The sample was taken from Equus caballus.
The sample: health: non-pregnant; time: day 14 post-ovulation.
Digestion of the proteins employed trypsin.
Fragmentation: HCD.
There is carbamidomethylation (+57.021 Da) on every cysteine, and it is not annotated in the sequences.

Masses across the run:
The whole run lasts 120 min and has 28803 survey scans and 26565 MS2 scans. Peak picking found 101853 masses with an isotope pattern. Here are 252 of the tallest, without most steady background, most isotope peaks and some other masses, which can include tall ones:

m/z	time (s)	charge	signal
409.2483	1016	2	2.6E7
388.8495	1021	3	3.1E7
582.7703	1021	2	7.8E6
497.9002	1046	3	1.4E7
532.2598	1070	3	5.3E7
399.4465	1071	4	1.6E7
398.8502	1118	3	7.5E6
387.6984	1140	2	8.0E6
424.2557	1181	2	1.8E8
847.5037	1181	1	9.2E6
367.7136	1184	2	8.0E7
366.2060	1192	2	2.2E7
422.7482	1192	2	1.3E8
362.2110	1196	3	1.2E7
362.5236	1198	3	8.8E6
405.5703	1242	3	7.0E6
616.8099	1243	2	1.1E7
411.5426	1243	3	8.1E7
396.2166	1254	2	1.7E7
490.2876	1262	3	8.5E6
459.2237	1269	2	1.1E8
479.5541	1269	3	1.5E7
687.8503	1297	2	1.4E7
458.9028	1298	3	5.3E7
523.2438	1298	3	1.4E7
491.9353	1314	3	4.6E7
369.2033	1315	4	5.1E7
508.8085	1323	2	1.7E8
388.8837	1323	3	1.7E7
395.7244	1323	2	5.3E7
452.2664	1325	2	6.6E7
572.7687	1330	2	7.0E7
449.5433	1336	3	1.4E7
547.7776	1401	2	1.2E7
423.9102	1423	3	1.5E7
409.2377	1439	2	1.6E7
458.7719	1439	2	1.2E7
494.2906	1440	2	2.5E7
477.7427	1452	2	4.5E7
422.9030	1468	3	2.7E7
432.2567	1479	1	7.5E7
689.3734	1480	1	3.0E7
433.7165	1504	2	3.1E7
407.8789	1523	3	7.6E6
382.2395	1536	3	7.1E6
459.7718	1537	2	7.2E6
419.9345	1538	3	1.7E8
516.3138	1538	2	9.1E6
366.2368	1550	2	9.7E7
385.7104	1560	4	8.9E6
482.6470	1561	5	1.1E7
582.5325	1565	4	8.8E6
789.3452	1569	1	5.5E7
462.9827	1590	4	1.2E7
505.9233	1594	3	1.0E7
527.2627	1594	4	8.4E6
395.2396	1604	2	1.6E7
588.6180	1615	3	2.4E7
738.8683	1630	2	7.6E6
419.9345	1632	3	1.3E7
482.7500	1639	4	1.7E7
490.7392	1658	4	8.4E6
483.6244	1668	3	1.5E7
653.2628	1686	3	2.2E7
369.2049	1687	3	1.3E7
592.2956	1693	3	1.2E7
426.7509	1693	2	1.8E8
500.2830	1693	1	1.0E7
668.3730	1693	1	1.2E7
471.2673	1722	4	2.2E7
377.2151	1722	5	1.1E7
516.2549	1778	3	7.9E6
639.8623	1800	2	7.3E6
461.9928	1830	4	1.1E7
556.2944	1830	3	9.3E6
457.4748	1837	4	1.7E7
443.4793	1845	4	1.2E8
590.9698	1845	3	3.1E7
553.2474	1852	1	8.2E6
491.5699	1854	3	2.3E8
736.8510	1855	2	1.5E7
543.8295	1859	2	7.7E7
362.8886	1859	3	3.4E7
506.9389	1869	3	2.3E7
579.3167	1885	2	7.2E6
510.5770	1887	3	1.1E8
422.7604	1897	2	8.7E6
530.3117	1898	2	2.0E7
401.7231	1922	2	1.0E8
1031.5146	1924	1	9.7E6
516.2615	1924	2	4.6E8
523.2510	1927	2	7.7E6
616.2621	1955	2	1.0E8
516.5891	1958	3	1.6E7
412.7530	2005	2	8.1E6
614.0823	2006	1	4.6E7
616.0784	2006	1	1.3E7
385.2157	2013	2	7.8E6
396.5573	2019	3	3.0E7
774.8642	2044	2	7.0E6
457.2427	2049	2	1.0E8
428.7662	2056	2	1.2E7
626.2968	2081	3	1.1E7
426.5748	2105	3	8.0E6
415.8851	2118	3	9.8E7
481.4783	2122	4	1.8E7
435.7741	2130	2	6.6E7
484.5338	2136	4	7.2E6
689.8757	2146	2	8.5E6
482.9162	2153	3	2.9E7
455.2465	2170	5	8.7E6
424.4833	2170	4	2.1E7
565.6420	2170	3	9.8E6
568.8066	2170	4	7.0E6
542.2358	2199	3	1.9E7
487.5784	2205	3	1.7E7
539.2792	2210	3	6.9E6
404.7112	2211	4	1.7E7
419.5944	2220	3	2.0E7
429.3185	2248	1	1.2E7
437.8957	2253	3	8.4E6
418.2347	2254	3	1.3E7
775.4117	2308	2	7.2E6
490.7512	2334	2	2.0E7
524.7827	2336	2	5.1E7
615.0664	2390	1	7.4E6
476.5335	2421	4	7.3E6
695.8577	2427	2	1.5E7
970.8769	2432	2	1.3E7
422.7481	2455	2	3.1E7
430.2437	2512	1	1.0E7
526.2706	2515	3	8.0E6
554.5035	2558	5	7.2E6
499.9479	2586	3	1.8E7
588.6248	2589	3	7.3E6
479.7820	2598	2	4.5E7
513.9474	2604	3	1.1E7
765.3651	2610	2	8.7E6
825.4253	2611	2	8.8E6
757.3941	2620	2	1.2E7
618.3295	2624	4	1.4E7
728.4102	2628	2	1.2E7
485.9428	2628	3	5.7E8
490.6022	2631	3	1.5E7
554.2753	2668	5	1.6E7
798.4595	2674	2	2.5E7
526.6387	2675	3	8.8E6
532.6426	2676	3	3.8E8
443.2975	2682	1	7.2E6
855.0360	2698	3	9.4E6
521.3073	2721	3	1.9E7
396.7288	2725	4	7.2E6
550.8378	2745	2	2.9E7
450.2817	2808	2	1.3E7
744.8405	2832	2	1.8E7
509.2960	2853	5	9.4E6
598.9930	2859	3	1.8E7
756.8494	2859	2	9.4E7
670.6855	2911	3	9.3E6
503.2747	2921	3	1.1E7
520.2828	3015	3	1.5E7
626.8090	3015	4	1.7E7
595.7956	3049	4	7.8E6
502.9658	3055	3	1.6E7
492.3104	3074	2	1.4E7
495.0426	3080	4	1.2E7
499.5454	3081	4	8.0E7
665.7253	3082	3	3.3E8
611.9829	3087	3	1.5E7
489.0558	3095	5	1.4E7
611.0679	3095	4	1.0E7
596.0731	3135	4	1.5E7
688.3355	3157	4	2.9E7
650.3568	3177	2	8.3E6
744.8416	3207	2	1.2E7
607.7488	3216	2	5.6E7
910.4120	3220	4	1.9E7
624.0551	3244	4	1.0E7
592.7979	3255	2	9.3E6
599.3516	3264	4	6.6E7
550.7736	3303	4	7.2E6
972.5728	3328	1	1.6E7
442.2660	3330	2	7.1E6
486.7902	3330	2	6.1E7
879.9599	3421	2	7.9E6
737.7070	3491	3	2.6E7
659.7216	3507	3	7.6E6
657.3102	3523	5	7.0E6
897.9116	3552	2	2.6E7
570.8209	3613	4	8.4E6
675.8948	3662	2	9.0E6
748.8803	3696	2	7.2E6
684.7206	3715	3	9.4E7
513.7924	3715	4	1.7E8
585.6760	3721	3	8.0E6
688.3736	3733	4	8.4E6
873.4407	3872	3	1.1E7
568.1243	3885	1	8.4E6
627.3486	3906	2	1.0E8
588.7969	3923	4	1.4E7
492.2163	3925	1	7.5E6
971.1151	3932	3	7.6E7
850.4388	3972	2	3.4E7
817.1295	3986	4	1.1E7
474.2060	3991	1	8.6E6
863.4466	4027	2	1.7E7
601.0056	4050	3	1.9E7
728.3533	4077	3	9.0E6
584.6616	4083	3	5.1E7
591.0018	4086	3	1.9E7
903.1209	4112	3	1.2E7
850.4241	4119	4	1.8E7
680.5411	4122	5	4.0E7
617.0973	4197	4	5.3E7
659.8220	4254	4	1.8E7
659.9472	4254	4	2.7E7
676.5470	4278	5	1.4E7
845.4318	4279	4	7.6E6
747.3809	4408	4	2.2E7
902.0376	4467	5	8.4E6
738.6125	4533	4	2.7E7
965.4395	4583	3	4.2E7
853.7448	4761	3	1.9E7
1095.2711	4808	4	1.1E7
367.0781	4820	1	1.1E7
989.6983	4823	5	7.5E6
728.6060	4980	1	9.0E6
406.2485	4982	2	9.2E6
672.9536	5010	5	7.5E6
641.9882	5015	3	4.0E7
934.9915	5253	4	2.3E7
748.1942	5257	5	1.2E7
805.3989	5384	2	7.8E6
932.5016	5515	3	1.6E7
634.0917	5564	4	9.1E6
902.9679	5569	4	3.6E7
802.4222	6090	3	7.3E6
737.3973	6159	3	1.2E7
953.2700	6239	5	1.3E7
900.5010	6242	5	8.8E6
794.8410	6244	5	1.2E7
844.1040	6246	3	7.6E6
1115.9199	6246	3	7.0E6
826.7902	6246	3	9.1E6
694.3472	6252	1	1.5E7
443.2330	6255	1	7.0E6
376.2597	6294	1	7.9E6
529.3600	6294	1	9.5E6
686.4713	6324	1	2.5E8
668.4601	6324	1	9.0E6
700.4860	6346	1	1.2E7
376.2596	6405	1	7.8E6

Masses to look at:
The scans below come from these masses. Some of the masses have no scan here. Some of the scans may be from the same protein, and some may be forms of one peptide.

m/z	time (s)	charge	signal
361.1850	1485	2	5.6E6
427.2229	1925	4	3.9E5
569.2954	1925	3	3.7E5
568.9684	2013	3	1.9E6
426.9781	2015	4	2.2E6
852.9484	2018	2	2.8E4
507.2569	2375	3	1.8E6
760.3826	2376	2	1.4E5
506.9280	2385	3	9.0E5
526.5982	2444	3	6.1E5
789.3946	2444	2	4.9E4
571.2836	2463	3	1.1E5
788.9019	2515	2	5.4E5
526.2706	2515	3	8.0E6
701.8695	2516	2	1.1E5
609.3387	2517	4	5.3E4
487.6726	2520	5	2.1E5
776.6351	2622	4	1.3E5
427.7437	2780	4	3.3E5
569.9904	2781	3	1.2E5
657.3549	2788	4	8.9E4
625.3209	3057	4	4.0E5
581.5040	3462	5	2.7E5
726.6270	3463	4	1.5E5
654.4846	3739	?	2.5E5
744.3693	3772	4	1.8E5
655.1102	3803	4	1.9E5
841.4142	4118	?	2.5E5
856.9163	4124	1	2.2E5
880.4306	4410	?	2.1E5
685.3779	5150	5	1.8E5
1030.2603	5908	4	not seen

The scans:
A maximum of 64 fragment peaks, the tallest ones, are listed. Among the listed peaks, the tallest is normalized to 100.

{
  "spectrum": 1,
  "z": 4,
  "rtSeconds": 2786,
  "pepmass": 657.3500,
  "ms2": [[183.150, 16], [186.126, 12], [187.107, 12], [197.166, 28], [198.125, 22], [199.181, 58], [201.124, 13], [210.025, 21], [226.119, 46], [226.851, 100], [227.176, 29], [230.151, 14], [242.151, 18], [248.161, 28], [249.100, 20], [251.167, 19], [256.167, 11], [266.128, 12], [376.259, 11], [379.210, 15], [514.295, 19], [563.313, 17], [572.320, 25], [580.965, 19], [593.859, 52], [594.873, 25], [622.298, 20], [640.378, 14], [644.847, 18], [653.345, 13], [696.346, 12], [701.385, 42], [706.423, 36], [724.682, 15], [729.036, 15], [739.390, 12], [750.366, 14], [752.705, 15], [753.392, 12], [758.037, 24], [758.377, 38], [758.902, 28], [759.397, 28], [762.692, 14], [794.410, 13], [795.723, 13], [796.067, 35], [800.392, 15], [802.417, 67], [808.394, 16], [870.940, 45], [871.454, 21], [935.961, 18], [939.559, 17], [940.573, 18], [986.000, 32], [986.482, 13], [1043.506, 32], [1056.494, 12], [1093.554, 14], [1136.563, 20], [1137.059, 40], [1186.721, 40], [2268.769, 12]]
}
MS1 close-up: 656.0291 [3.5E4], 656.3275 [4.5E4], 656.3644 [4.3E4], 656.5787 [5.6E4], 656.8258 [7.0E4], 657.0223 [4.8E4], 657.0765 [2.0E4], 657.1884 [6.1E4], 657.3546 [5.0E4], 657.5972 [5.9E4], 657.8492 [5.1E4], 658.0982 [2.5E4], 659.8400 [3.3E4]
Fragment annotation: 251.167 y4^2; 563.313 y10^2; 644.847 y11^2 +Y; 701.385 y12^2 +I; 758.902 y13^2 +D; 802.417 y14^2 +S; 870.940 y15^2 +H; 580.965 y15^3; 986.000 y17^2 +TE; 1043.506 y18^2 +D; 729.036 y19^3 +V; 1136.563 y20^2 +S; 758.037 y20^3; 795.723 y21^3 +I; 753.392 y7-NH3; 1093.554 b10-NH3; 758.377 y20^3 isotope; 759.397 y13^2 isotope; 1137.059 y20^2 isotope
Candidates, best first: {"KLISVDTEHSDIYLQNGPDRIGR": "good"}

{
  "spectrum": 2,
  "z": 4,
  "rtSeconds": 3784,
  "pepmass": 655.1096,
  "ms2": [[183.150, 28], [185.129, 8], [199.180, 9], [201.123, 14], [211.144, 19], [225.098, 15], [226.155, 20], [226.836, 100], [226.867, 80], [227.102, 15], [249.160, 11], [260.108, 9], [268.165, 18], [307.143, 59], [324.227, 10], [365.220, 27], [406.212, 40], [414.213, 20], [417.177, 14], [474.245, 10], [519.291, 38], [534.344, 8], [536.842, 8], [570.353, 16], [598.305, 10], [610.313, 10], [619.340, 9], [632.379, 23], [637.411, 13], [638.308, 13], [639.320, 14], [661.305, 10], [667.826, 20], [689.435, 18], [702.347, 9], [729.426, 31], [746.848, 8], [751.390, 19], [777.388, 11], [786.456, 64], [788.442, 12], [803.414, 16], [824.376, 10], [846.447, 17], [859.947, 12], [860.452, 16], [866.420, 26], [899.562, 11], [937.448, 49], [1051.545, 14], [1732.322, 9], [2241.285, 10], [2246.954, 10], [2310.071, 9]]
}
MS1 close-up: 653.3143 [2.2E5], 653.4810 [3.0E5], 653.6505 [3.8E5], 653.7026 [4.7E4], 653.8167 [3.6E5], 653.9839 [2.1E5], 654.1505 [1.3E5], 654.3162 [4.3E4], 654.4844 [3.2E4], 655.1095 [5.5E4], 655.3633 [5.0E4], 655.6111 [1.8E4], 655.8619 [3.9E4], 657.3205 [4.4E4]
Fragment annotation: 307.143 y2 +CK; 406.212 y3 +V; 519.291 y4 +I; 632.379 y5 +L; 729.426 y6 +P; 365.220 y6^2; 786.456 y7 +G; 414.213 b3 +IYH; 638.308 b5 +SH; 751.390 b6 +I; 866.420 b7 +D; 937.448 b8 +A; 639.320 b11^2 +PKD; 803.414 b15^2; 859.947 b16^2 +L; 249.160 a2; 610.313 a5; 183.150 int PL-CO; 185.129 int IA; 211.144 int PL; 225.098 int HS; 226.155 int PK; 260.108 int VC; 268.165 int IGP; 324.227 int PLI; 860.452 b16^2 isotope
Candidates, best first: {"IYHSHIDAPKDIASGLIGPLIVCK": "firm"}

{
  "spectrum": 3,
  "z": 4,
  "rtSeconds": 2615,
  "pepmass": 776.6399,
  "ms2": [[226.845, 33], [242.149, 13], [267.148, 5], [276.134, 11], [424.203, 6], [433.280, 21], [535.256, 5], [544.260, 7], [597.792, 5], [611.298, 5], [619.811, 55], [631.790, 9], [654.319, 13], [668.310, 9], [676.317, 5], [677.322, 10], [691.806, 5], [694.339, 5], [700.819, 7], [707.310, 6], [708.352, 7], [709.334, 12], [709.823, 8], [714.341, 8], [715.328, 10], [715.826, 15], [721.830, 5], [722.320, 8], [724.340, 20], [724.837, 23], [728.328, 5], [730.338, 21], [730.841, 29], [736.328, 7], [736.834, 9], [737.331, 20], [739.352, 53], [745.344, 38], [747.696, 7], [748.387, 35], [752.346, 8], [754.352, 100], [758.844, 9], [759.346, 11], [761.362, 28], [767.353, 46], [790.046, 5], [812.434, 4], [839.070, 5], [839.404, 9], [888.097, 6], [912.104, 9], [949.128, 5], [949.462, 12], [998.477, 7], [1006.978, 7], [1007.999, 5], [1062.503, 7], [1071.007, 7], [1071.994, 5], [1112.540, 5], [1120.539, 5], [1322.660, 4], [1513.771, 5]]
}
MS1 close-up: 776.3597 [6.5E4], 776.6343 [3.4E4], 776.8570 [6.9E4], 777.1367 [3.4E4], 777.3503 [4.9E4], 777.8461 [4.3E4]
Fragment annotation: 433.280 y7^2; 748.387 y13^2; 812.434 y14^2 +K; 949.462 y16^2 +CN; 1006.978 y17^2 +D; 1071.007 y18^2 +Q; 714.341 y18^3; 1120.539 y19^2 +V; 790.046 y20^3 +Q; 839.070 y21^3 +F; 888.097 y22^3 +F; 242.149 b3 +AGL; 998.477 y17-NH3^2; 1062.503 y18-NH3^2; 839.404 y21^3 isotope
Candidates, best first: {"AGLQAFFQVQDCNKPSSEDDIRGKHVR isolated at M+1": "good"}

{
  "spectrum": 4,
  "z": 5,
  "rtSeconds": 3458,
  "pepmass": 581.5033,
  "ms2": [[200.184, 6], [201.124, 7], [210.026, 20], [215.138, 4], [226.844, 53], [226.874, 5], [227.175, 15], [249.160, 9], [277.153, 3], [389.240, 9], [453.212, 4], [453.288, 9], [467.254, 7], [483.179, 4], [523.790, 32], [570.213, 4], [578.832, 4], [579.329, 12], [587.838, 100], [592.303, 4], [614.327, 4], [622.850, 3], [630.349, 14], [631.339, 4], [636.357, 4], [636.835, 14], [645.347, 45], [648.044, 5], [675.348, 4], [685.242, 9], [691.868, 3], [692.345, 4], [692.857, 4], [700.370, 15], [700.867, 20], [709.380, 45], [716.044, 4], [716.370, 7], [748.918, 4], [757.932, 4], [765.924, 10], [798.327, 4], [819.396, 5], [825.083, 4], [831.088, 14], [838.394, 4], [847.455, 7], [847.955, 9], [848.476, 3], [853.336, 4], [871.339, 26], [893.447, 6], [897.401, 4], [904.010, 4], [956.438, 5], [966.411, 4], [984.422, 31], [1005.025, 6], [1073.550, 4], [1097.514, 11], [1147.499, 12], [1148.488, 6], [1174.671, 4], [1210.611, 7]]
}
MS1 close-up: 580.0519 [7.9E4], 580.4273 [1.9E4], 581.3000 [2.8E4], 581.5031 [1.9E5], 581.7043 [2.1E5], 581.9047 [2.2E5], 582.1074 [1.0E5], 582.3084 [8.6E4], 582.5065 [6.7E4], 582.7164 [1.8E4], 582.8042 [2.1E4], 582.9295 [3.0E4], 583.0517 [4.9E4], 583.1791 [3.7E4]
Fragment annotation: 453.288 y7^2; 1174.671 y10 +GPD; 587.838 y10^2; 645.347 y11^2 +N[+0.9840]; 709.380 y12^2 +Q; 765.924 y13^2 +L; 847.455 y14^2 +Y; 904.010 y15^2 +I; 1005.025 y17^2 +SD; 1073.550 y18^2 +H; 716.044 y18^3; 831.088 y21^3 +DTE; 227.175 b2 +LI; 1097.514 b10; 1210.611 b11 +I; 578.832 y10-H2O^2; 579.329 y10-NH3^2; 636.835 y11-NH3^2; 700.370 y12-H2O^2; 700.867 y12-NH3^2; 201.124 int IS; 249.160 int IY-CO; 277.153 int IY; 453.212 int HSDI; 847.955 y14^2 isotope
Candidates, best first: {"LISVDTEHSDIYLQN[+0.9840]GPDRIGRLYK": "good"}

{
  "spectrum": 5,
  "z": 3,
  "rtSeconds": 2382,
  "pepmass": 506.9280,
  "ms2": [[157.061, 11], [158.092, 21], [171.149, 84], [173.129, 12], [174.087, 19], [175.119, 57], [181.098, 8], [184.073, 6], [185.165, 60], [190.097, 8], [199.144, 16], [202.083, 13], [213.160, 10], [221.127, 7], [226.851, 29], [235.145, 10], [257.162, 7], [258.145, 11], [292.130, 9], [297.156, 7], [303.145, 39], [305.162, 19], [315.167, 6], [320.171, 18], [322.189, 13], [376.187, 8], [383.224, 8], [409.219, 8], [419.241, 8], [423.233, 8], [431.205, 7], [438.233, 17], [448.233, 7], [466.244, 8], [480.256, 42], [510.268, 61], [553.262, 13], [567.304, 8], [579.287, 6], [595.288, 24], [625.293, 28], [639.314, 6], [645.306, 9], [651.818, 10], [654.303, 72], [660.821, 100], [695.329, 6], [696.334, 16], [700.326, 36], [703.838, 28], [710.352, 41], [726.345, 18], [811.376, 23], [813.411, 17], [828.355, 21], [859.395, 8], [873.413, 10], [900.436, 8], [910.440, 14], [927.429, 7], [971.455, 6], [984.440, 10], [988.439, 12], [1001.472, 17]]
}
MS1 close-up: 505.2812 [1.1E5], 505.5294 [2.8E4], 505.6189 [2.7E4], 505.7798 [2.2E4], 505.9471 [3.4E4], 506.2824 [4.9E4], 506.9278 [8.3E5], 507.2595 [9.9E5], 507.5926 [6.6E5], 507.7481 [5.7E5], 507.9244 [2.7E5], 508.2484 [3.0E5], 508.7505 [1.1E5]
Fragment annotation: 175.119 y1 +R; 322.189 y2 +F; 423.233 y3 +T; 510.268 y4 +S; 625.293 y5 +D; 726.345 y6 +T; 873.413 y7 +F; 1001.472 y8 +Q; 579.287 y9^2 +R; 660.821 y10^2 +Y; 710.352 y11^2 +V; 199.144 b2 +VV; 158.092 y1-NH3; 305.162 y2-NH3; 984.440 y8-NH3; 651.818 y10-H2O^2; 171.149 a2; 320.171 int YR; 419.241 int VYR; 448.233 int YRQ
Candidates, best first: {"VVYRQFTDSTFR": "firm"}

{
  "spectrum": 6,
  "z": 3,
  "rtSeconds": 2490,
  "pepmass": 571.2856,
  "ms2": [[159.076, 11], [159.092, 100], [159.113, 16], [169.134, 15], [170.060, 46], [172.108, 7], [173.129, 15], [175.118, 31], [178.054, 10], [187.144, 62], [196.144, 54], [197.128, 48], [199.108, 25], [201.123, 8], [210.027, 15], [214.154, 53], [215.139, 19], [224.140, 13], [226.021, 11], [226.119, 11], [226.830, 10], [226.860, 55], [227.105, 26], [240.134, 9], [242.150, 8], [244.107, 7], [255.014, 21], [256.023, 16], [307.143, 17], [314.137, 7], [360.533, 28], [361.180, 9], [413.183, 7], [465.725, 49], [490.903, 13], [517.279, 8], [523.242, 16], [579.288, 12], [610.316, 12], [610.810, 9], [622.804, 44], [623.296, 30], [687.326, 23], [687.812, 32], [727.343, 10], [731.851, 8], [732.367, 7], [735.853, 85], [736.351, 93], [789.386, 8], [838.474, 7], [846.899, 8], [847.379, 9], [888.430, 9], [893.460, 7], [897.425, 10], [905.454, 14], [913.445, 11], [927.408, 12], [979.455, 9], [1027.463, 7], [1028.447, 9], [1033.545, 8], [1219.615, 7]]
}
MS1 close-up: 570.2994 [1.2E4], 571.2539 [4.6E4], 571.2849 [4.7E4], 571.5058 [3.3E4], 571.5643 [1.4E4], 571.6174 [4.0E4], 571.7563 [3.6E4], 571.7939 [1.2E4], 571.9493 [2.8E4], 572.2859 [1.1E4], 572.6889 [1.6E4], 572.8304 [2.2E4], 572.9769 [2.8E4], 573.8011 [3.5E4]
Fragment annotation: 175.118 y1 +R; 361.180 y3 +GE; 517.279 y4 +R; 465.725 y7^2 +SYY; 579.288 y9^2 +LN; 622.804 y10^2 +S; 687.326 y11^2 +E; 735.853 y12^2 +P; 490.903 y12^3; 242.150 b2 +QL; 1027.463 y8-NH3; 727.343 y12-NH3^2; 224.140 b2-H2O; 214.154 a2; 314.137 int PES; 736.351 y12^2 isotope
Candidates, best first: {"QLPESLNSYYRGER": "firm"}

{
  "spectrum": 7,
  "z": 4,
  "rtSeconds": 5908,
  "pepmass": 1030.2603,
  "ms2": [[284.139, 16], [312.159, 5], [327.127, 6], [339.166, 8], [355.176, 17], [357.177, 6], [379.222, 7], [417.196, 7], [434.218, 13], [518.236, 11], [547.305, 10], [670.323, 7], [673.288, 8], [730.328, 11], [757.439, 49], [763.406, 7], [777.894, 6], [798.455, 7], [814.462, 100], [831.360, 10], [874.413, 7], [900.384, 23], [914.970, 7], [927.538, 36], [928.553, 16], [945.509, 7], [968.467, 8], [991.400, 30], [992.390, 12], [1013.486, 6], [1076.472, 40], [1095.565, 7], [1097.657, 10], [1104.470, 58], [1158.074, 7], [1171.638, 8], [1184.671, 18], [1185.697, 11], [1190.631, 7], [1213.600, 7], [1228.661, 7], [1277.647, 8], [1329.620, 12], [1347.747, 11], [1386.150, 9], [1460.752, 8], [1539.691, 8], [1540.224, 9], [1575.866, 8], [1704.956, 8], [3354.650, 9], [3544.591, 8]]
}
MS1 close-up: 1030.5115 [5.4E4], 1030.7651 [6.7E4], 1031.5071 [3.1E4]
Fragment annotation: 434.218 y3 +VCR; 547.305 y4 +I; 757.439 y6 +PL; 379.222 y6^2; 814.462 y7 +G; 927.538 y8 +I; 1097.657 y10 +GL; 1184.671 y11 +S; 1347.747 y12 +Y; 1575.866 y14 +DL; 673.288 b7; 831.360 b9 +SA; 991.400 b10 +C; 1104.470 b11 +I; 417.196 y3-NH3; 284.139 int PW; 355.176 int PWA
Candidates, best first: {"SGAGREDSACIPWAYYSTVDQVKDLYSGLIGPLIVCR isolated at M+1": "good", "SGAGREDSACIPWAYYSTVDQ[+0.9840]VKDLYSGLIGPLIVCR": "speculative"}
Deamidation and a 13C precursor both add about 1 Da.

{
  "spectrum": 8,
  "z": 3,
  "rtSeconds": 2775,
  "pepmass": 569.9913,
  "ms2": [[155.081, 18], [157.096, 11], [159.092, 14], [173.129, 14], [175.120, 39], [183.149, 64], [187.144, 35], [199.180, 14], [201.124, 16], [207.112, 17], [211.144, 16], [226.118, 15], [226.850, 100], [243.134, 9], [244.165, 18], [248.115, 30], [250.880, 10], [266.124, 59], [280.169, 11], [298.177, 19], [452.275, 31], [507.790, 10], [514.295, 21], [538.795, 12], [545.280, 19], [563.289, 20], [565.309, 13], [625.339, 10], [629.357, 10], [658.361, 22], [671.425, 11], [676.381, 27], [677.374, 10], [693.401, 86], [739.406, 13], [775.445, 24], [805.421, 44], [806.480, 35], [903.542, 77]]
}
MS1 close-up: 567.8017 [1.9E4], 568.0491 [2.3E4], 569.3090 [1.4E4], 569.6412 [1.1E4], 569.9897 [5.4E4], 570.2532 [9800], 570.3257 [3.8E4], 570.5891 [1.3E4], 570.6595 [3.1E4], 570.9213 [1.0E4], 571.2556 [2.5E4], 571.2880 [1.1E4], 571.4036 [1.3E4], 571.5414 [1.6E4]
Fragment annotation: 693.401 y6; 806.480 y7 +I; 903.542 y8 +P; 452.275 y8^2; 266.124 b3 +GAH; 563.289 b6 +PLS; 676.381 b7 +I; 805.421 b8 +E; 507.790 y9-H2O^2; 248.115 b3-H2O; 545.280 b6-H2O; 658.361 b7-H2O; 157.096 int GV; 173.129 int LS-CO; 183.149 int PL-CO; 201.124 int LS; 211.144 int PL; 243.134 int IE; 298.177 int PLS
Candidates, best first: {"GAHPLSIEPIGVRFSK": "good"}

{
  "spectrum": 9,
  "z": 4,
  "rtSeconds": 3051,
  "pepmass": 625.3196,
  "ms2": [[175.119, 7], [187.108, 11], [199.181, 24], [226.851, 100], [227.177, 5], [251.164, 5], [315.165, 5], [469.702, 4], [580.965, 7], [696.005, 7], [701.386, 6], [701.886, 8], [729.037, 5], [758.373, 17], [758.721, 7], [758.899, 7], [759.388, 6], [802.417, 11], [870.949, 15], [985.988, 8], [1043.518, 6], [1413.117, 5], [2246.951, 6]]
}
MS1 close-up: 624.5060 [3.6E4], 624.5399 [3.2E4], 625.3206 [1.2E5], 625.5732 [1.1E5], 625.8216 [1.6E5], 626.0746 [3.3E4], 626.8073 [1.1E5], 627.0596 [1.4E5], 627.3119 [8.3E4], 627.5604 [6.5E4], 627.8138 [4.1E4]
Relative to scan 1, this peptide measures about 128.12 Da lighter. Recurring here: scan 1's y12^2, y13^2, y14^2, y15^2, y15^3, y17^2, y18^2 and y19^3.
Fragment annotation: 175.119 y1 +R; 251.164 y4^2 +RIG; 701.386 y12^2; 758.899 y13^2 +D; 802.417 y14^2 +S; 870.949 y15^2 +H; 580.965 y15^3; 985.988 y17^2 +TE; 1043.518 y18^2 +D; 696.005 y18^3; 729.037 y19^3 +V; 227.177 b2 +LI; 199.181 a2; 187.108 int SV; 701.886 y12^2 isotope
Candidates, best first: {"LISVDTEHSDIYLQNGPDRIGR": "good"}

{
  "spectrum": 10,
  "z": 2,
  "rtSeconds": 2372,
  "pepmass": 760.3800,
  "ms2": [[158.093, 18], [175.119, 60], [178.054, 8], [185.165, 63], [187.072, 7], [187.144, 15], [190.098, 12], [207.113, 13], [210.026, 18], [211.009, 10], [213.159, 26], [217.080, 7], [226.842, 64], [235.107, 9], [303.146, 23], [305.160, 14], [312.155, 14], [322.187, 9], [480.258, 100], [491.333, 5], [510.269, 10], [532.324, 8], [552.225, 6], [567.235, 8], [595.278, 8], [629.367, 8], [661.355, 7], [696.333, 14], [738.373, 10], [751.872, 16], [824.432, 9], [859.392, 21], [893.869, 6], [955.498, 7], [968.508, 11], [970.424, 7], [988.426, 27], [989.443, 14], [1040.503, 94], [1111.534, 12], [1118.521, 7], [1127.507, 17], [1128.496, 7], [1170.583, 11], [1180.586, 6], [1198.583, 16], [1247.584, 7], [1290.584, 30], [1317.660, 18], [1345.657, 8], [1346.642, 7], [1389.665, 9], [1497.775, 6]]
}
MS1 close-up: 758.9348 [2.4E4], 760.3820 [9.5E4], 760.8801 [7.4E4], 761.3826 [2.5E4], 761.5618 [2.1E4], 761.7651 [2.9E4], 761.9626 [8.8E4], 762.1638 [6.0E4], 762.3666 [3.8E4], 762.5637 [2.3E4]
Fragment annotation: 175.119 y1 +R; 322.187 y2 +F; 480.258 y4 +AS; 595.278 y5 +D; 696.333 y6 +T; 859.392 y7 +Y; 988.426 y8 +E; 213.159 b2 +LV; 532.324 b4 +YR; 661.355 b5 +E; 824.432 b6 +Y; 1040.503 b8 +TD; 1111.534 b9 +A; 1198.583 b10 +S; 1345.657 b11 +F; 158.093 y1-NH3; 305.160 y2-NH3; 970.424 y8-H2O; 1127.507 y9-NH3; 1290.584 y10-NH3; 1389.665 y11-NH3; 1180.586 b10-H2O; 185.165 a2; 1170.583 a10; 751.872 prec-NH3^2; 187.072 int DA; 207.113 int SF-CO; 217.080 int TD; 235.107 int SF
Candidates, best first: {"LVYREYTDASFR": "firm"}

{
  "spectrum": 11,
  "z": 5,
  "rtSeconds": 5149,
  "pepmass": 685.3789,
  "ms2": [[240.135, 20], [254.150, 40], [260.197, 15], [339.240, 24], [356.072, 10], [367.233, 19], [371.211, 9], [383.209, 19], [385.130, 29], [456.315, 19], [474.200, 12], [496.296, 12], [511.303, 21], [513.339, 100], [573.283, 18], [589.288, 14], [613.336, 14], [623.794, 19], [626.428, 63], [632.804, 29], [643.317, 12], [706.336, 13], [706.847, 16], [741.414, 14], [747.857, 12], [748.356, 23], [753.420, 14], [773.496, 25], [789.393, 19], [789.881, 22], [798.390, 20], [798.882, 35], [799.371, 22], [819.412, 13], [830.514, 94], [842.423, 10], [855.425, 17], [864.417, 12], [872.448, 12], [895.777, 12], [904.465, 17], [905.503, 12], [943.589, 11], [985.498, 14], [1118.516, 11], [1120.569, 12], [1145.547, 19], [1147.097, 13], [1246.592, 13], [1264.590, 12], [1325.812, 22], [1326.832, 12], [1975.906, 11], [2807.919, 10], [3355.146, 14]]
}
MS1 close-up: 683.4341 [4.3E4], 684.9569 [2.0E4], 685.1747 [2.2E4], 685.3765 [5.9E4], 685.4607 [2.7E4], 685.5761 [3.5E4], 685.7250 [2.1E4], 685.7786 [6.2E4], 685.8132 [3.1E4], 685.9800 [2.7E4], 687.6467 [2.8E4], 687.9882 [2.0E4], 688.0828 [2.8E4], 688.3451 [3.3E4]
Fragment annotation: 260.197 y2 +IK; 456.315 y4 +PV; 513.339 y5 +G; 626.428 y6 +L; 773.496 y7 +F; 830.514 y8 +G; 943.589 y9 +L; 1325.812 y12 +PVW; 613.336 b5; 741.414 b6 +Q; 371.211 b6^2; 904.465 b7 +Y; 589.288 b10^2 +TDG; 1264.590 b11 +S; 632.804 b11^2; 706.336 b12^2 +F; 1147.097 b20^2; 1246.592 b11-H2O; 623.794 b11-H2O^2; 747.857 b13-H2O^2; 748.356 b13-NH3^2; 798.390 b14-H2O^2; 798.882 b14-NH3^2; 855.425 b15-NH3^2; 254.150 int GPV; 367.233 int LGPV; 383.209 int PVW; 511.303 int KPVW
Candidates, best first: {"KALYHQYTDGSFTTILEKPVWLGFLGPVIK isolated at M+1": "firm"}

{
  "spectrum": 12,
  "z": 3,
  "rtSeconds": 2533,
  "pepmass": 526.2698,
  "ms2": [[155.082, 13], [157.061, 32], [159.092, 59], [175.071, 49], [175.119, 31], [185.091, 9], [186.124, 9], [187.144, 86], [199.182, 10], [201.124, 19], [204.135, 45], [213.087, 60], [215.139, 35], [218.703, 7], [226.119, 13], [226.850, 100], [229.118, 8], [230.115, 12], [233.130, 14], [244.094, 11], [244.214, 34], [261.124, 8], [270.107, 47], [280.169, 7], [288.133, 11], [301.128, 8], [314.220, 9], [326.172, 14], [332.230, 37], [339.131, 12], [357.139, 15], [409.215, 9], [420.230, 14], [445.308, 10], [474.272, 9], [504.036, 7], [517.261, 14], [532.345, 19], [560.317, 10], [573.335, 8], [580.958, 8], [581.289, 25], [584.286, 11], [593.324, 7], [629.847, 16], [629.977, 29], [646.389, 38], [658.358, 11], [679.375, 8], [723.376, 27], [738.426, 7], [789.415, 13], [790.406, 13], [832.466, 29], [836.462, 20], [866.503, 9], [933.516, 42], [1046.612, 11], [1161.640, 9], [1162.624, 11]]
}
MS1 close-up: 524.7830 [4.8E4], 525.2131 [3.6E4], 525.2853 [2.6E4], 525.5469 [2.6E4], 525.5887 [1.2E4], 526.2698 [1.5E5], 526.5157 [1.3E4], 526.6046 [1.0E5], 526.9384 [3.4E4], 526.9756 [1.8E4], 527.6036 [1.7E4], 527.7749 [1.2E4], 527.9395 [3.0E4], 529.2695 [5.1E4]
Fragment annotation: 204.135 y2 +GK; 332.230 y3 +K; 445.308 y4 +L; 532.345 y5 +S; 646.389 y6 +N; 832.466 y7 +W; 933.516 y8 +T; 1046.612 y9 +L; 1161.640 y10 +D; 629.847 y11^2 +P; 658.358 y12^2 +G; 175.071 b2 +SS; 186.124 y2-H2O; 314.220 y3-H2O; 157.061 b2-H2O; 244.094 b3-H2O; 270.107 int GPD; 326.172 int PDL; 357.139 int SGPD; 159.092 W immonium
Candidates, best first: {"SSSGPDLTWNSLKGK": "firm"}

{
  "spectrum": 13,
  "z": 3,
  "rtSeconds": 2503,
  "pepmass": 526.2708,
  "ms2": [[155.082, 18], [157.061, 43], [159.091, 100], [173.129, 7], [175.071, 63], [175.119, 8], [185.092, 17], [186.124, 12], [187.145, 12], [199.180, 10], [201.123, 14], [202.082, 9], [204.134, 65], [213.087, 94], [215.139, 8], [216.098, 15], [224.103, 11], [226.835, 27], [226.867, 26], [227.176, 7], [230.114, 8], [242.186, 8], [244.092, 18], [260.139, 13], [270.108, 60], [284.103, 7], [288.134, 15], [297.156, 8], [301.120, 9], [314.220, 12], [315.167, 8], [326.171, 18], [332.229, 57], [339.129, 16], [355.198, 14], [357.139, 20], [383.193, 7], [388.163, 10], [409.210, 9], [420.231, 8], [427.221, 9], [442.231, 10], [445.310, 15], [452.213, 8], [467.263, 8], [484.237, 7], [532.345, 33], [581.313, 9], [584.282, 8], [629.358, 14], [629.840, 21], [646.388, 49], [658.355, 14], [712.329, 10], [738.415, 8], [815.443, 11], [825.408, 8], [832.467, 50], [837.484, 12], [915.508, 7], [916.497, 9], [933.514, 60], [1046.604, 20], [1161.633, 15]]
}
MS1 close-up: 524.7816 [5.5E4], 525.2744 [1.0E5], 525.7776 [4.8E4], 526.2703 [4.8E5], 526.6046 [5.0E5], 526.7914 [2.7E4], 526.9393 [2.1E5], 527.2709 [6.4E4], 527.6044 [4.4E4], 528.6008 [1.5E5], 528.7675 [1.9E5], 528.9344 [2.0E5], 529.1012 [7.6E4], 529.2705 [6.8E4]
Same precursor as scan 12. Recurring here: that scan's y5, y6, y7, y8, y9, y10, y11^2 and y12^2.
Fragment annotation: 204.134 y2 +GK; 332.229 y3 +K; 445.310 y4 +L; 532.345 y5 +S; 646.388 y6 +N; 832.467 y7 +W; 933.514 y8 +T; 467.263 y8^2; 1046.604 y9 +L; 1161.633 y10 +D; 581.313 y10^2; 629.840 y11^2 +P; 658.355 y12^2 +G; 175.071 b2 +SS; 186.124 y2-H2O; 314.220 y3-H2O; 629.358 y6-NH3; 815.443 y7-NH3; 915.508 y8-H2O; 916.497 y8-NH3; 157.061 b2-H2O; 244.092 b3-H2O; 155.082 int GP; 173.129 int SL-CO; 185.092 int PD-CO; 187.145 int LT-CO; 201.123 int SL; 202.082 int NS; 213.087 int PD; 215.139 int LT; 242.186 int LK; 260.139 int TW-CO; 270.108 int GPD; 288.134 int TW; 297.156 int NSL-H2O; 315.167 int NSL; 326.171 int PDL; 357.139 int SGPD; 383.193 int GPDL; 388.163 int WNS; 427.221 int PDLT; 159.091 W immonium
Candidates, best first: {"SSSGPDLTWNSLKGK": "firm"}

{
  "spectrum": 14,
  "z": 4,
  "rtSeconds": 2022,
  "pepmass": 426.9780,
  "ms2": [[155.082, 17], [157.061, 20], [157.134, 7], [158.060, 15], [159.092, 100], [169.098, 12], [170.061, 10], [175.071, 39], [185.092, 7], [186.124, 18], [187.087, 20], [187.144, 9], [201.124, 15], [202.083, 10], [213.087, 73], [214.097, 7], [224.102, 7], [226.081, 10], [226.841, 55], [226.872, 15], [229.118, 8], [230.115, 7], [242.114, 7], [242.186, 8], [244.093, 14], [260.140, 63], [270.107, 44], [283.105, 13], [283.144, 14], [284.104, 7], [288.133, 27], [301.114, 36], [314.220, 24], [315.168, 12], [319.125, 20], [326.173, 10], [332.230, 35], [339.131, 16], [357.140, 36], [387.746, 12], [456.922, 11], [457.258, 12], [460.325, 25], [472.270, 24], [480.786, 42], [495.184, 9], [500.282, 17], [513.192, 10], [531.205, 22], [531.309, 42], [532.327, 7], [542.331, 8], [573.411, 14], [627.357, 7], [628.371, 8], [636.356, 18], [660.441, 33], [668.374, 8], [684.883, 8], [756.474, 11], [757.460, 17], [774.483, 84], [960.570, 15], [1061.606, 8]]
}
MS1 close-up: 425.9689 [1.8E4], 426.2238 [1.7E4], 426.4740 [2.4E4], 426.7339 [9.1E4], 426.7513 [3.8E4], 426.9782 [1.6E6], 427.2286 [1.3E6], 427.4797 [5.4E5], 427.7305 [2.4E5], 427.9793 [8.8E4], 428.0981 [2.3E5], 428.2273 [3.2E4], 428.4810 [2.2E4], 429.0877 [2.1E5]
Compared with scan 13, the neutral mass is about 128.09 Da heavier. Shared peaks include scan 13's b2. Moved by the same mass: scan 13's y2 to 332.230 (y3 here), y3 to 460.325 (y4 here), y4 to 573.411 (y5 here), y5 to 660.441 (y6 here), y6 to 774.483 (y7 here).
Fragment annotation: 332.230 y3 +GKK; 460.325 y4 +K; 573.411 y5 +L; 660.441 y6 +S; 774.483 y7 +N; 387.746 y7^2; 960.570 y8 +W; 480.786 y8^2; 1061.606 y9 +T; 531.309 y9^2; 175.071 b2 +SS; 319.125 b4 +SG; 531.205 b6 +PD; 314.220 y3-H2O; 756.474 y7-H2O; 757.460 y7-NH3; 472.270 y8-NH3^2; 636.356 y11-H2O^2; 684.883 y12-H2O^2; 157.061 b2-H2O; 244.093 b3-H2O; 301.114 b4-H2O; 513.192 b6-H2O; 155.082 int GP; 185.092 int PD-CO; 186.124 int KG; 201.124 int SL; 202.083 int NS; 213.087 int PD; 224.102 int SGP-H2O; 229.118 int DL; 242.114 int SGP; 242.186 int LK; 260.140 int TW-CO; 270.107 int GPD; 288.133 int TW; 315.168 int NSL; 326.173 int PDL; 357.140 int SGPD; 159.092 W immonium
Candidates, best first: {"SSSGPDLTWNSLKGKK": "firm"}

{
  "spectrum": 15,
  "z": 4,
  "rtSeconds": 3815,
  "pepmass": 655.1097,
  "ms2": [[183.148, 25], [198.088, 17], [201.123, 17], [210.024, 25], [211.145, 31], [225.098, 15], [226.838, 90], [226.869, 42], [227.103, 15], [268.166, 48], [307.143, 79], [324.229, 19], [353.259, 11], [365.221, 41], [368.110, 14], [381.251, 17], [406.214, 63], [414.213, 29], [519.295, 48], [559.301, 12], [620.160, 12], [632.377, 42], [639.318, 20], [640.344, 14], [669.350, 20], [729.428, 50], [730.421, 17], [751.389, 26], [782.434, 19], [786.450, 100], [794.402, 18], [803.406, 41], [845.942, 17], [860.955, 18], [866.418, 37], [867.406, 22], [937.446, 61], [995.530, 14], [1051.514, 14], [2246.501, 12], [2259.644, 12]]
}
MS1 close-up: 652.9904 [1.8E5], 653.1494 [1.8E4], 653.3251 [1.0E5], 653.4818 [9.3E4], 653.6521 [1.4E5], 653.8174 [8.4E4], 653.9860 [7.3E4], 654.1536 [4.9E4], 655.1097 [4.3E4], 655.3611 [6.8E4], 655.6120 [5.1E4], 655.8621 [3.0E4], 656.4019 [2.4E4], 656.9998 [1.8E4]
Same precursor as scan 2. Shared peaks include that scan's b15^2, y2, y3, y4, y5, y6, y6^2 and y7.
Fragment annotation: 307.143 y2 +CK; 406.214 y3 +V; 519.295 y4 +I; 632.377 y5 +L; 729.428 y6 +P; 365.221 y6^2; 786.450 y7 +G; 414.213 b3 +IYH; 751.389 b6 +SHI; 866.418 b7 +D; 937.446 b8 +A; 639.318 b11^2 +PKD; 803.406 b15^2; 794.402 b15-H2O^2; 183.148 int PL-CO; 211.145 int PL; 225.098 int HS; 268.166 int IGP; 324.229 int PLI; 381.251 int LIGP
Candidates, best first: {"IYHSHIDAPKDIASGLIGPLIVCK": "firm"}

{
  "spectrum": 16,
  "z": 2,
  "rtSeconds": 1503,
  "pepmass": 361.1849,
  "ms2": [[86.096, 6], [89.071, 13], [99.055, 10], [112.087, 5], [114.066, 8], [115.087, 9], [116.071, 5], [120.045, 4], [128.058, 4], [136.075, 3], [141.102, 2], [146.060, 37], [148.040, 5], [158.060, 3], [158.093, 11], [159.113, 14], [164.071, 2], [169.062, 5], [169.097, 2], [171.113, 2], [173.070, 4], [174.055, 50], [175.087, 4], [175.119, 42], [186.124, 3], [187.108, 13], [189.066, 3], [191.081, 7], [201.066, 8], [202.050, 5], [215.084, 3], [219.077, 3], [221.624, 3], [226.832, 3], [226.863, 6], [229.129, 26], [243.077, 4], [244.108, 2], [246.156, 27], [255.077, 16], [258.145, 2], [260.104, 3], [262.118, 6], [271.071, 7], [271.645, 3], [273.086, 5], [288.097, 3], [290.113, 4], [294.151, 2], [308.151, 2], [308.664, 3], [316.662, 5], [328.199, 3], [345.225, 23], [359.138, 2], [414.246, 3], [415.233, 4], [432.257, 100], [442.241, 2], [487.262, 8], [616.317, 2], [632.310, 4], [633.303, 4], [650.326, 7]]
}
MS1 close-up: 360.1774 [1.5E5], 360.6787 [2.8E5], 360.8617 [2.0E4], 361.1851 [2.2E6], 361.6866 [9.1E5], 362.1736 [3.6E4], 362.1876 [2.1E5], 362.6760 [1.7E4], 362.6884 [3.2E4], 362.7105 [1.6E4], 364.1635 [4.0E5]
Fragment annotation: 175.119 y1 +R; 246.156 y2 +A; 345.225 y3 +V; 432.257 y4 +S; 219.077 b2 +MS; 158.093 y1-NH3; 229.129 y2-NH3; 328.199 y3-NH3; 414.246 y4-H2O; 415.233 y4-NH3; 359.138 b4-H2O; 159.113 int SV-CO; 169.097 int SV-H2O; 171.113 int VA; 187.108 int SV; 258.145 int ASV; 112.087 R-NH3 immonium
Candidates, best first: {"MSASVAR": "fair", "M[+15.9949]AASVAR": "speculative"}
The evidence is split between these peptides.

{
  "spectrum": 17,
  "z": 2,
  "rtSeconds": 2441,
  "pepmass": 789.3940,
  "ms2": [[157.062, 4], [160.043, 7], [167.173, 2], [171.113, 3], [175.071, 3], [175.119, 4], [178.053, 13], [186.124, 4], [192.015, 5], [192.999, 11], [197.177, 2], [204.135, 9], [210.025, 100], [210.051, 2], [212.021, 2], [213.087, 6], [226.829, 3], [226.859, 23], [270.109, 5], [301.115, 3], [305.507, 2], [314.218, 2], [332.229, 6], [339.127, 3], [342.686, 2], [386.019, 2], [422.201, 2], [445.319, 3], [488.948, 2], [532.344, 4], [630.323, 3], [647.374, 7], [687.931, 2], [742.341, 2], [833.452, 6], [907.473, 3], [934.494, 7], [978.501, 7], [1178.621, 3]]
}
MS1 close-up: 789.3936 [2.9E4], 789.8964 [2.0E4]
Compared with scan 13, the neutral mass is about 0.98 Da heavier. Shared peaks include that scan's b2, y2, y3, y4 and y5. Moved by the same mass, divided by the ion's charge: scan 13's y6 to 647.374, y7 to 833.452, y8 to 934.494, y11^2 to 630.323.
Fragment annotation: 204.135 y2 +GK; 332.229 y3 +K; 445.319 y4 +L; 532.344 y5 +S; 647.374 y6 +N[+0.9840]; 833.452 y7 +W; 934.494 y8 +T; 630.323 y11^2 +PDL; 175.071 b2 +SS; 186.124 y2-H2O; 314.218 y3-H2O; 157.062 b2-H2O; 301.115 b4-H2O
Candidates, best first: {"SSSGPDLTWN[+0.9840]SLKGK": "firm"}

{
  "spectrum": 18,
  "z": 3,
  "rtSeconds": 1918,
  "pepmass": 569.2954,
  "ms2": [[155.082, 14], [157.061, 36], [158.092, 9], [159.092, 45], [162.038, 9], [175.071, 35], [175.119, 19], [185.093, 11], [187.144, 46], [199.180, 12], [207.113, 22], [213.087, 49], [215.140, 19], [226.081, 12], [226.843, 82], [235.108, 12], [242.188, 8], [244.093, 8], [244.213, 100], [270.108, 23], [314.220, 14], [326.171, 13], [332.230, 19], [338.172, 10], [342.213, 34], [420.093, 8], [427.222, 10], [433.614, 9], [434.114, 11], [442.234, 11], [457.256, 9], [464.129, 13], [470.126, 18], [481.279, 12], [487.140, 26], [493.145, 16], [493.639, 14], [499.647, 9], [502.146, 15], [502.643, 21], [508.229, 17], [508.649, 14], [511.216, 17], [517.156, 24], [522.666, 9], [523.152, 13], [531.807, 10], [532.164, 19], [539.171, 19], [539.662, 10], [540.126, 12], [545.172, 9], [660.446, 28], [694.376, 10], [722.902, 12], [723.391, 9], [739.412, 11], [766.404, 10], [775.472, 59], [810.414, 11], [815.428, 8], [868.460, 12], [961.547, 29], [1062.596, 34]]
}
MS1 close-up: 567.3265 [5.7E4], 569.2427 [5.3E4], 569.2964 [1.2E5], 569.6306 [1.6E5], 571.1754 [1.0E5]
Compared with scan 14, the neutral mass is about 0.98 Da heavier. The peaks in common include scan 14's b2, y3 and y6. Moved by the same mass, divided by the ion's charge: scan 14's y7 to 775.472, y8 to 961.547, y8^2 to 481.279, y9 to 1062.596, y9^2 to 531.807.
Fragment annotation: 332.230 y3 +GKK; 660.446 y6 +SLK; 775.472 y7 +N[+0.9840]; 961.547 y8 +W; 481.279 y8^2; 1062.596 y9 +T; 531.807 y9^2; 694.376 y12^2 +PDL; 722.902 y13^2 +G; 766.404 y14^2 +S; 175.071 b2 +SS; 314.220 y3-H2O; 157.061 b2-H2O; 244.093 b3-H2O; 270.108 int GPD; 326.171 int PDL; 427.222 int PDLT; 159.092 W immonium
Candidates, best first: {"SSSGPDLTWN[+0.9840]SLKGKK": "firm"}

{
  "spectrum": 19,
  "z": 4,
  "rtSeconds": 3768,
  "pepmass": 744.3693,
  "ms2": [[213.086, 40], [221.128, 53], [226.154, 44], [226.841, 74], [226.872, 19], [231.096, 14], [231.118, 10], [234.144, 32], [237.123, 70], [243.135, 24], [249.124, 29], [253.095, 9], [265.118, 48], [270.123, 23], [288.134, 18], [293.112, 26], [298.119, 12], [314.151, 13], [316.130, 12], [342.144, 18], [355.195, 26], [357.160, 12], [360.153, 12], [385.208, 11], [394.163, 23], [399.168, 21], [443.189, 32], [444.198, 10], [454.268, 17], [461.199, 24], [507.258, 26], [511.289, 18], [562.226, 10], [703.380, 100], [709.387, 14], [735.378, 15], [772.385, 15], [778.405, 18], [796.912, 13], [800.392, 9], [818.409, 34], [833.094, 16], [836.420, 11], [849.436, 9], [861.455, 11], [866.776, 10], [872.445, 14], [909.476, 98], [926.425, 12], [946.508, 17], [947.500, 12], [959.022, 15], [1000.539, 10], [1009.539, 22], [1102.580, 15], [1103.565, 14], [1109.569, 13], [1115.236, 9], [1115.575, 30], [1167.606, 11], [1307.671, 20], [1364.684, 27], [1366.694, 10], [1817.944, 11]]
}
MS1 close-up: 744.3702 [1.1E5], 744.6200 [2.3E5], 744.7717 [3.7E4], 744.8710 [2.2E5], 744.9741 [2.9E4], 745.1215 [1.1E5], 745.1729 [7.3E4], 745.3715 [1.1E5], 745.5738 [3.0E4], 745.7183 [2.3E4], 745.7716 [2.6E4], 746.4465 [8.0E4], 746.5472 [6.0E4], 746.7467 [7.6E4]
Fragment annotation: 234.144 y2 +SK; 507.258 y4 +CL; 703.380 y6 +PV; 818.409 y7 +D; 946.508 y8 +K; 1109.569 y9 +Y; 1307.671 y11 +PT; 1364.684 y12 +G; 796.912 y14^2 +EV; 1817.944 y16 +PK; 909.476 y16^2; 959.022 y17^2 +V; 1009.539 y18^2 +T; 1102.580 y19^2 +W; 735.378 y19^3; 778.405 y20^3 +E; 231.096 b2 +ET; 800.392 y7-H2O; 1000.539 y18-H2O^2; 213.086 b2-H2O; 360.153 b3-H2O; 461.199 b4-H2O; 357.160 int PVC; 394.163 int TYE; 454.268 int VPKE; 511.289 int PKEVG
Candidates, best first: {"ETFTYEWTVPKEVGPTYKDPVCLSK": "firm"}

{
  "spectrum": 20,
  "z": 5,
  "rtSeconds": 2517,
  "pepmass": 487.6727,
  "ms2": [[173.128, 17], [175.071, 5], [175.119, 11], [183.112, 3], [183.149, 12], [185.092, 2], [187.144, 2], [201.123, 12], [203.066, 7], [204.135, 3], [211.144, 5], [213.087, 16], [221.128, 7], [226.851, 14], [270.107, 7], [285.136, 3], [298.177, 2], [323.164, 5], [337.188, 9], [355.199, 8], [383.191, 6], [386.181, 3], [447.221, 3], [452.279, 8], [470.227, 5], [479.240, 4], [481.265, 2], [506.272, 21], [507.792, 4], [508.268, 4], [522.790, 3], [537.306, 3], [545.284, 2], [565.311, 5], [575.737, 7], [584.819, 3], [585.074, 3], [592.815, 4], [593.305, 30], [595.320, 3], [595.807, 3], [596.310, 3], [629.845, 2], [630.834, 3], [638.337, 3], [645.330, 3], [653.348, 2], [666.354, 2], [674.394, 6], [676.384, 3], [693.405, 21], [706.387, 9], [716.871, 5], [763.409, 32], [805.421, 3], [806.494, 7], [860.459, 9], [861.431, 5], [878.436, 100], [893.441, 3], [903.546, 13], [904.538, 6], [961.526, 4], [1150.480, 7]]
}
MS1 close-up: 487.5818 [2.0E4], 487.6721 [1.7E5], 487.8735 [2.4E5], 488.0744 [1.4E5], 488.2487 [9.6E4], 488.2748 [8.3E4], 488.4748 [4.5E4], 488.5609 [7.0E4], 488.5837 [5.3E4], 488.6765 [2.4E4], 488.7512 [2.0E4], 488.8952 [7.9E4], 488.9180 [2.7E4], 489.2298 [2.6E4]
Compared with scan 8, the neutral mass is about 726.38 Da heavier. Recurring here: scan 8's y6, y7, y8 and y8^2.
Fragment annotation: 537.306 y4; 693.405 y6 +GV; 806.494 y7 +I; 903.546 y8 +P; 452.279 y8^2; 201.123 b2 +VT; 545.284 b10^2; 645.330 b12^2 +LS; 763.409 b21^3; 676.384 y6-NH3; 507.792 y9-H2O^2; 183.112 b2-H2O; 355.199 b6-H2O^2; 592.815 b11-H2O^2; 593.305 b11-NH3^2; 173.128 a2; 298.177 int PLS; 386.181 int TFH
Candidates, best first: {"VTFHNKGAHPLSIEPIGVRFSK": "good"}

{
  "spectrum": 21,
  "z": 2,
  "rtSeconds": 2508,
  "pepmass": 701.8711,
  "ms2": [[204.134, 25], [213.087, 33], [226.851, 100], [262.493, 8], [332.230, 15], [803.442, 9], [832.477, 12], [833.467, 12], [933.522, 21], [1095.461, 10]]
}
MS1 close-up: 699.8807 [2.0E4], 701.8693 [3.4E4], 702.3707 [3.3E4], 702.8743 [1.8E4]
Compared with scan 12, this peptide measures about 174.06 Da lighter. The two peak together, so the shorter may have broken off the longer in the ion source. The peaks in common include scan 12's y2, y3, y7 and y8.
Fragment annotation: 204.134 y2 +GK; 332.230 y3 +K; 832.477 y7; 933.522 y8 +T
Candidates, best first: {"SGPDLTWNSLKGK": "good"}

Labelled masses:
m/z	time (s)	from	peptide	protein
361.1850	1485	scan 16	MSASVAR (uncertain)	-
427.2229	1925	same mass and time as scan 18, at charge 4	SSSGPDLTWN[+0.9840]SLKGKK	Transferrin (Q9TQW8)
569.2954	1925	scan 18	SSSGPDLTWN[+0.9840]SLKGKK	Transferrin (Q9TQW8)
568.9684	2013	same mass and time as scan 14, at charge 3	SSSGPDLTWNSLKGKK	Transferrin (Q9TQW8)
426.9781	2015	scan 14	SSSGPDLTWNSLKGKK	Transferrin (Q9TQW8)
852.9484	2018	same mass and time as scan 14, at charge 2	SSSGPDLTWNSLKGKK	Transferrin (Q9TQW8)
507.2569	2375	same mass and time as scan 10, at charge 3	LVYREYTDASFR	Ceruloplasmin (F6PQ46)
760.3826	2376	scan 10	LVYREYTDASFR	Ceruloplasmin (F6PQ46)
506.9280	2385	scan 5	VVYRQFTDSTFR	Ceruloplasmin (F6PQ46)
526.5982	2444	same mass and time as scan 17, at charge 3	SSSGPDLTWN[+0.9840]SLKGK	Transferrin (Q9TQW8)
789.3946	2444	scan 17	SSSGPDLTWN[+0.9840]SLKGK	Transferrin (Q9TQW8)
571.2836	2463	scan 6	QLPESLNSYYRGER	Ceruloplasmin (F6PQ46)
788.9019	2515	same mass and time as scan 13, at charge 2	SSSGPDLTWNSLKGK	Transferrin (Q9TQW8)
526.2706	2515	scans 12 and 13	SSSGPDLTWNSLKGK	Transferrin (Q9TQW8)
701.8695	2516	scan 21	SGPDLTWNSLKGK	Transferrin (Q9TQW8)
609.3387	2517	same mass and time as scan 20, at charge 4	VTFHNKGAHPLSIEPIGVRFSK	Ceruloplasmin (F6PQ46)
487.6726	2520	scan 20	VTFHNKGAHPLSIEPIGVRFSK	Ceruloplasmin (F6PQ46)
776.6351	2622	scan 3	AGLQAFFQVQDCNKPSSEDDIRGKHVR isolated at M+1	Ceruloplasmin (F6PQ46)
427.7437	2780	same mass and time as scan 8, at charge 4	GAHPLSIEPIGVRFSK	Ceruloplasmin (F6PQ46)
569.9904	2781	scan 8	GAHPLSIEPIGVRFSK	Ceruloplasmin (F6PQ46)
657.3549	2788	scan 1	KLISVDTEHSDIYLQNGPDRIGR	Ceruloplasmin (F6PQ46)
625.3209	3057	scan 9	LISVDTEHSDIYLQNGPDRIGR	Ceruloplasmin (F6PQ46)
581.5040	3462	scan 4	LISVDTEHSDIYLQN[+0.9840]GPDRIGRLYK	Ceruloplasmin (F6PQ46)
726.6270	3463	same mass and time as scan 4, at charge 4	LISVDTEHSDIYLQN[+0.9840]GPDRIGRLYK	Ceruloplasmin (F6PQ46)
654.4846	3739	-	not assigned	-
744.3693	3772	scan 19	ETFTYEWTVPKEVGPTYKDPVCLSK	Ceruloplasmin (F6PQ46)
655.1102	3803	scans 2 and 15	IYHSHIDAPKDIASGLIGPLIVCK	Ceruloplasmin (F6PQ46)
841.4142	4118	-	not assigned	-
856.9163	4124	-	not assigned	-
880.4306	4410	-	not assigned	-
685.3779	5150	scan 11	KALYHQYTDGSFTTILEKPVWLGFLGPVIK isolated at M+1	Ceruloplasmin (F6PQ46)
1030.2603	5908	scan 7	SGAGREDSACIPWAYYSTVDQVKDLYSGLIGPLIVCR isolated at M+1	Ceruloplasmin (F6PQ46)

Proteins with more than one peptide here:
- Scans 1, 2, 3, 4, 5, 6, 7, 8, 9, 10, 11, 15, 19 and 20: 13 peptides of Ceruloplasmin (CP, F6PQ46). These scans cover residues 42-97, 177-200, 345-371, 422-433, 462-483, 512-536, 719-732, 782-793 and 863-899 of its 1066 residues.
- Scans 12, 13, 14, 17, 18 and 21: 3 peptides of Transferrin (Q9TQW8). These scans cover residues 9-24 of its 52 residues.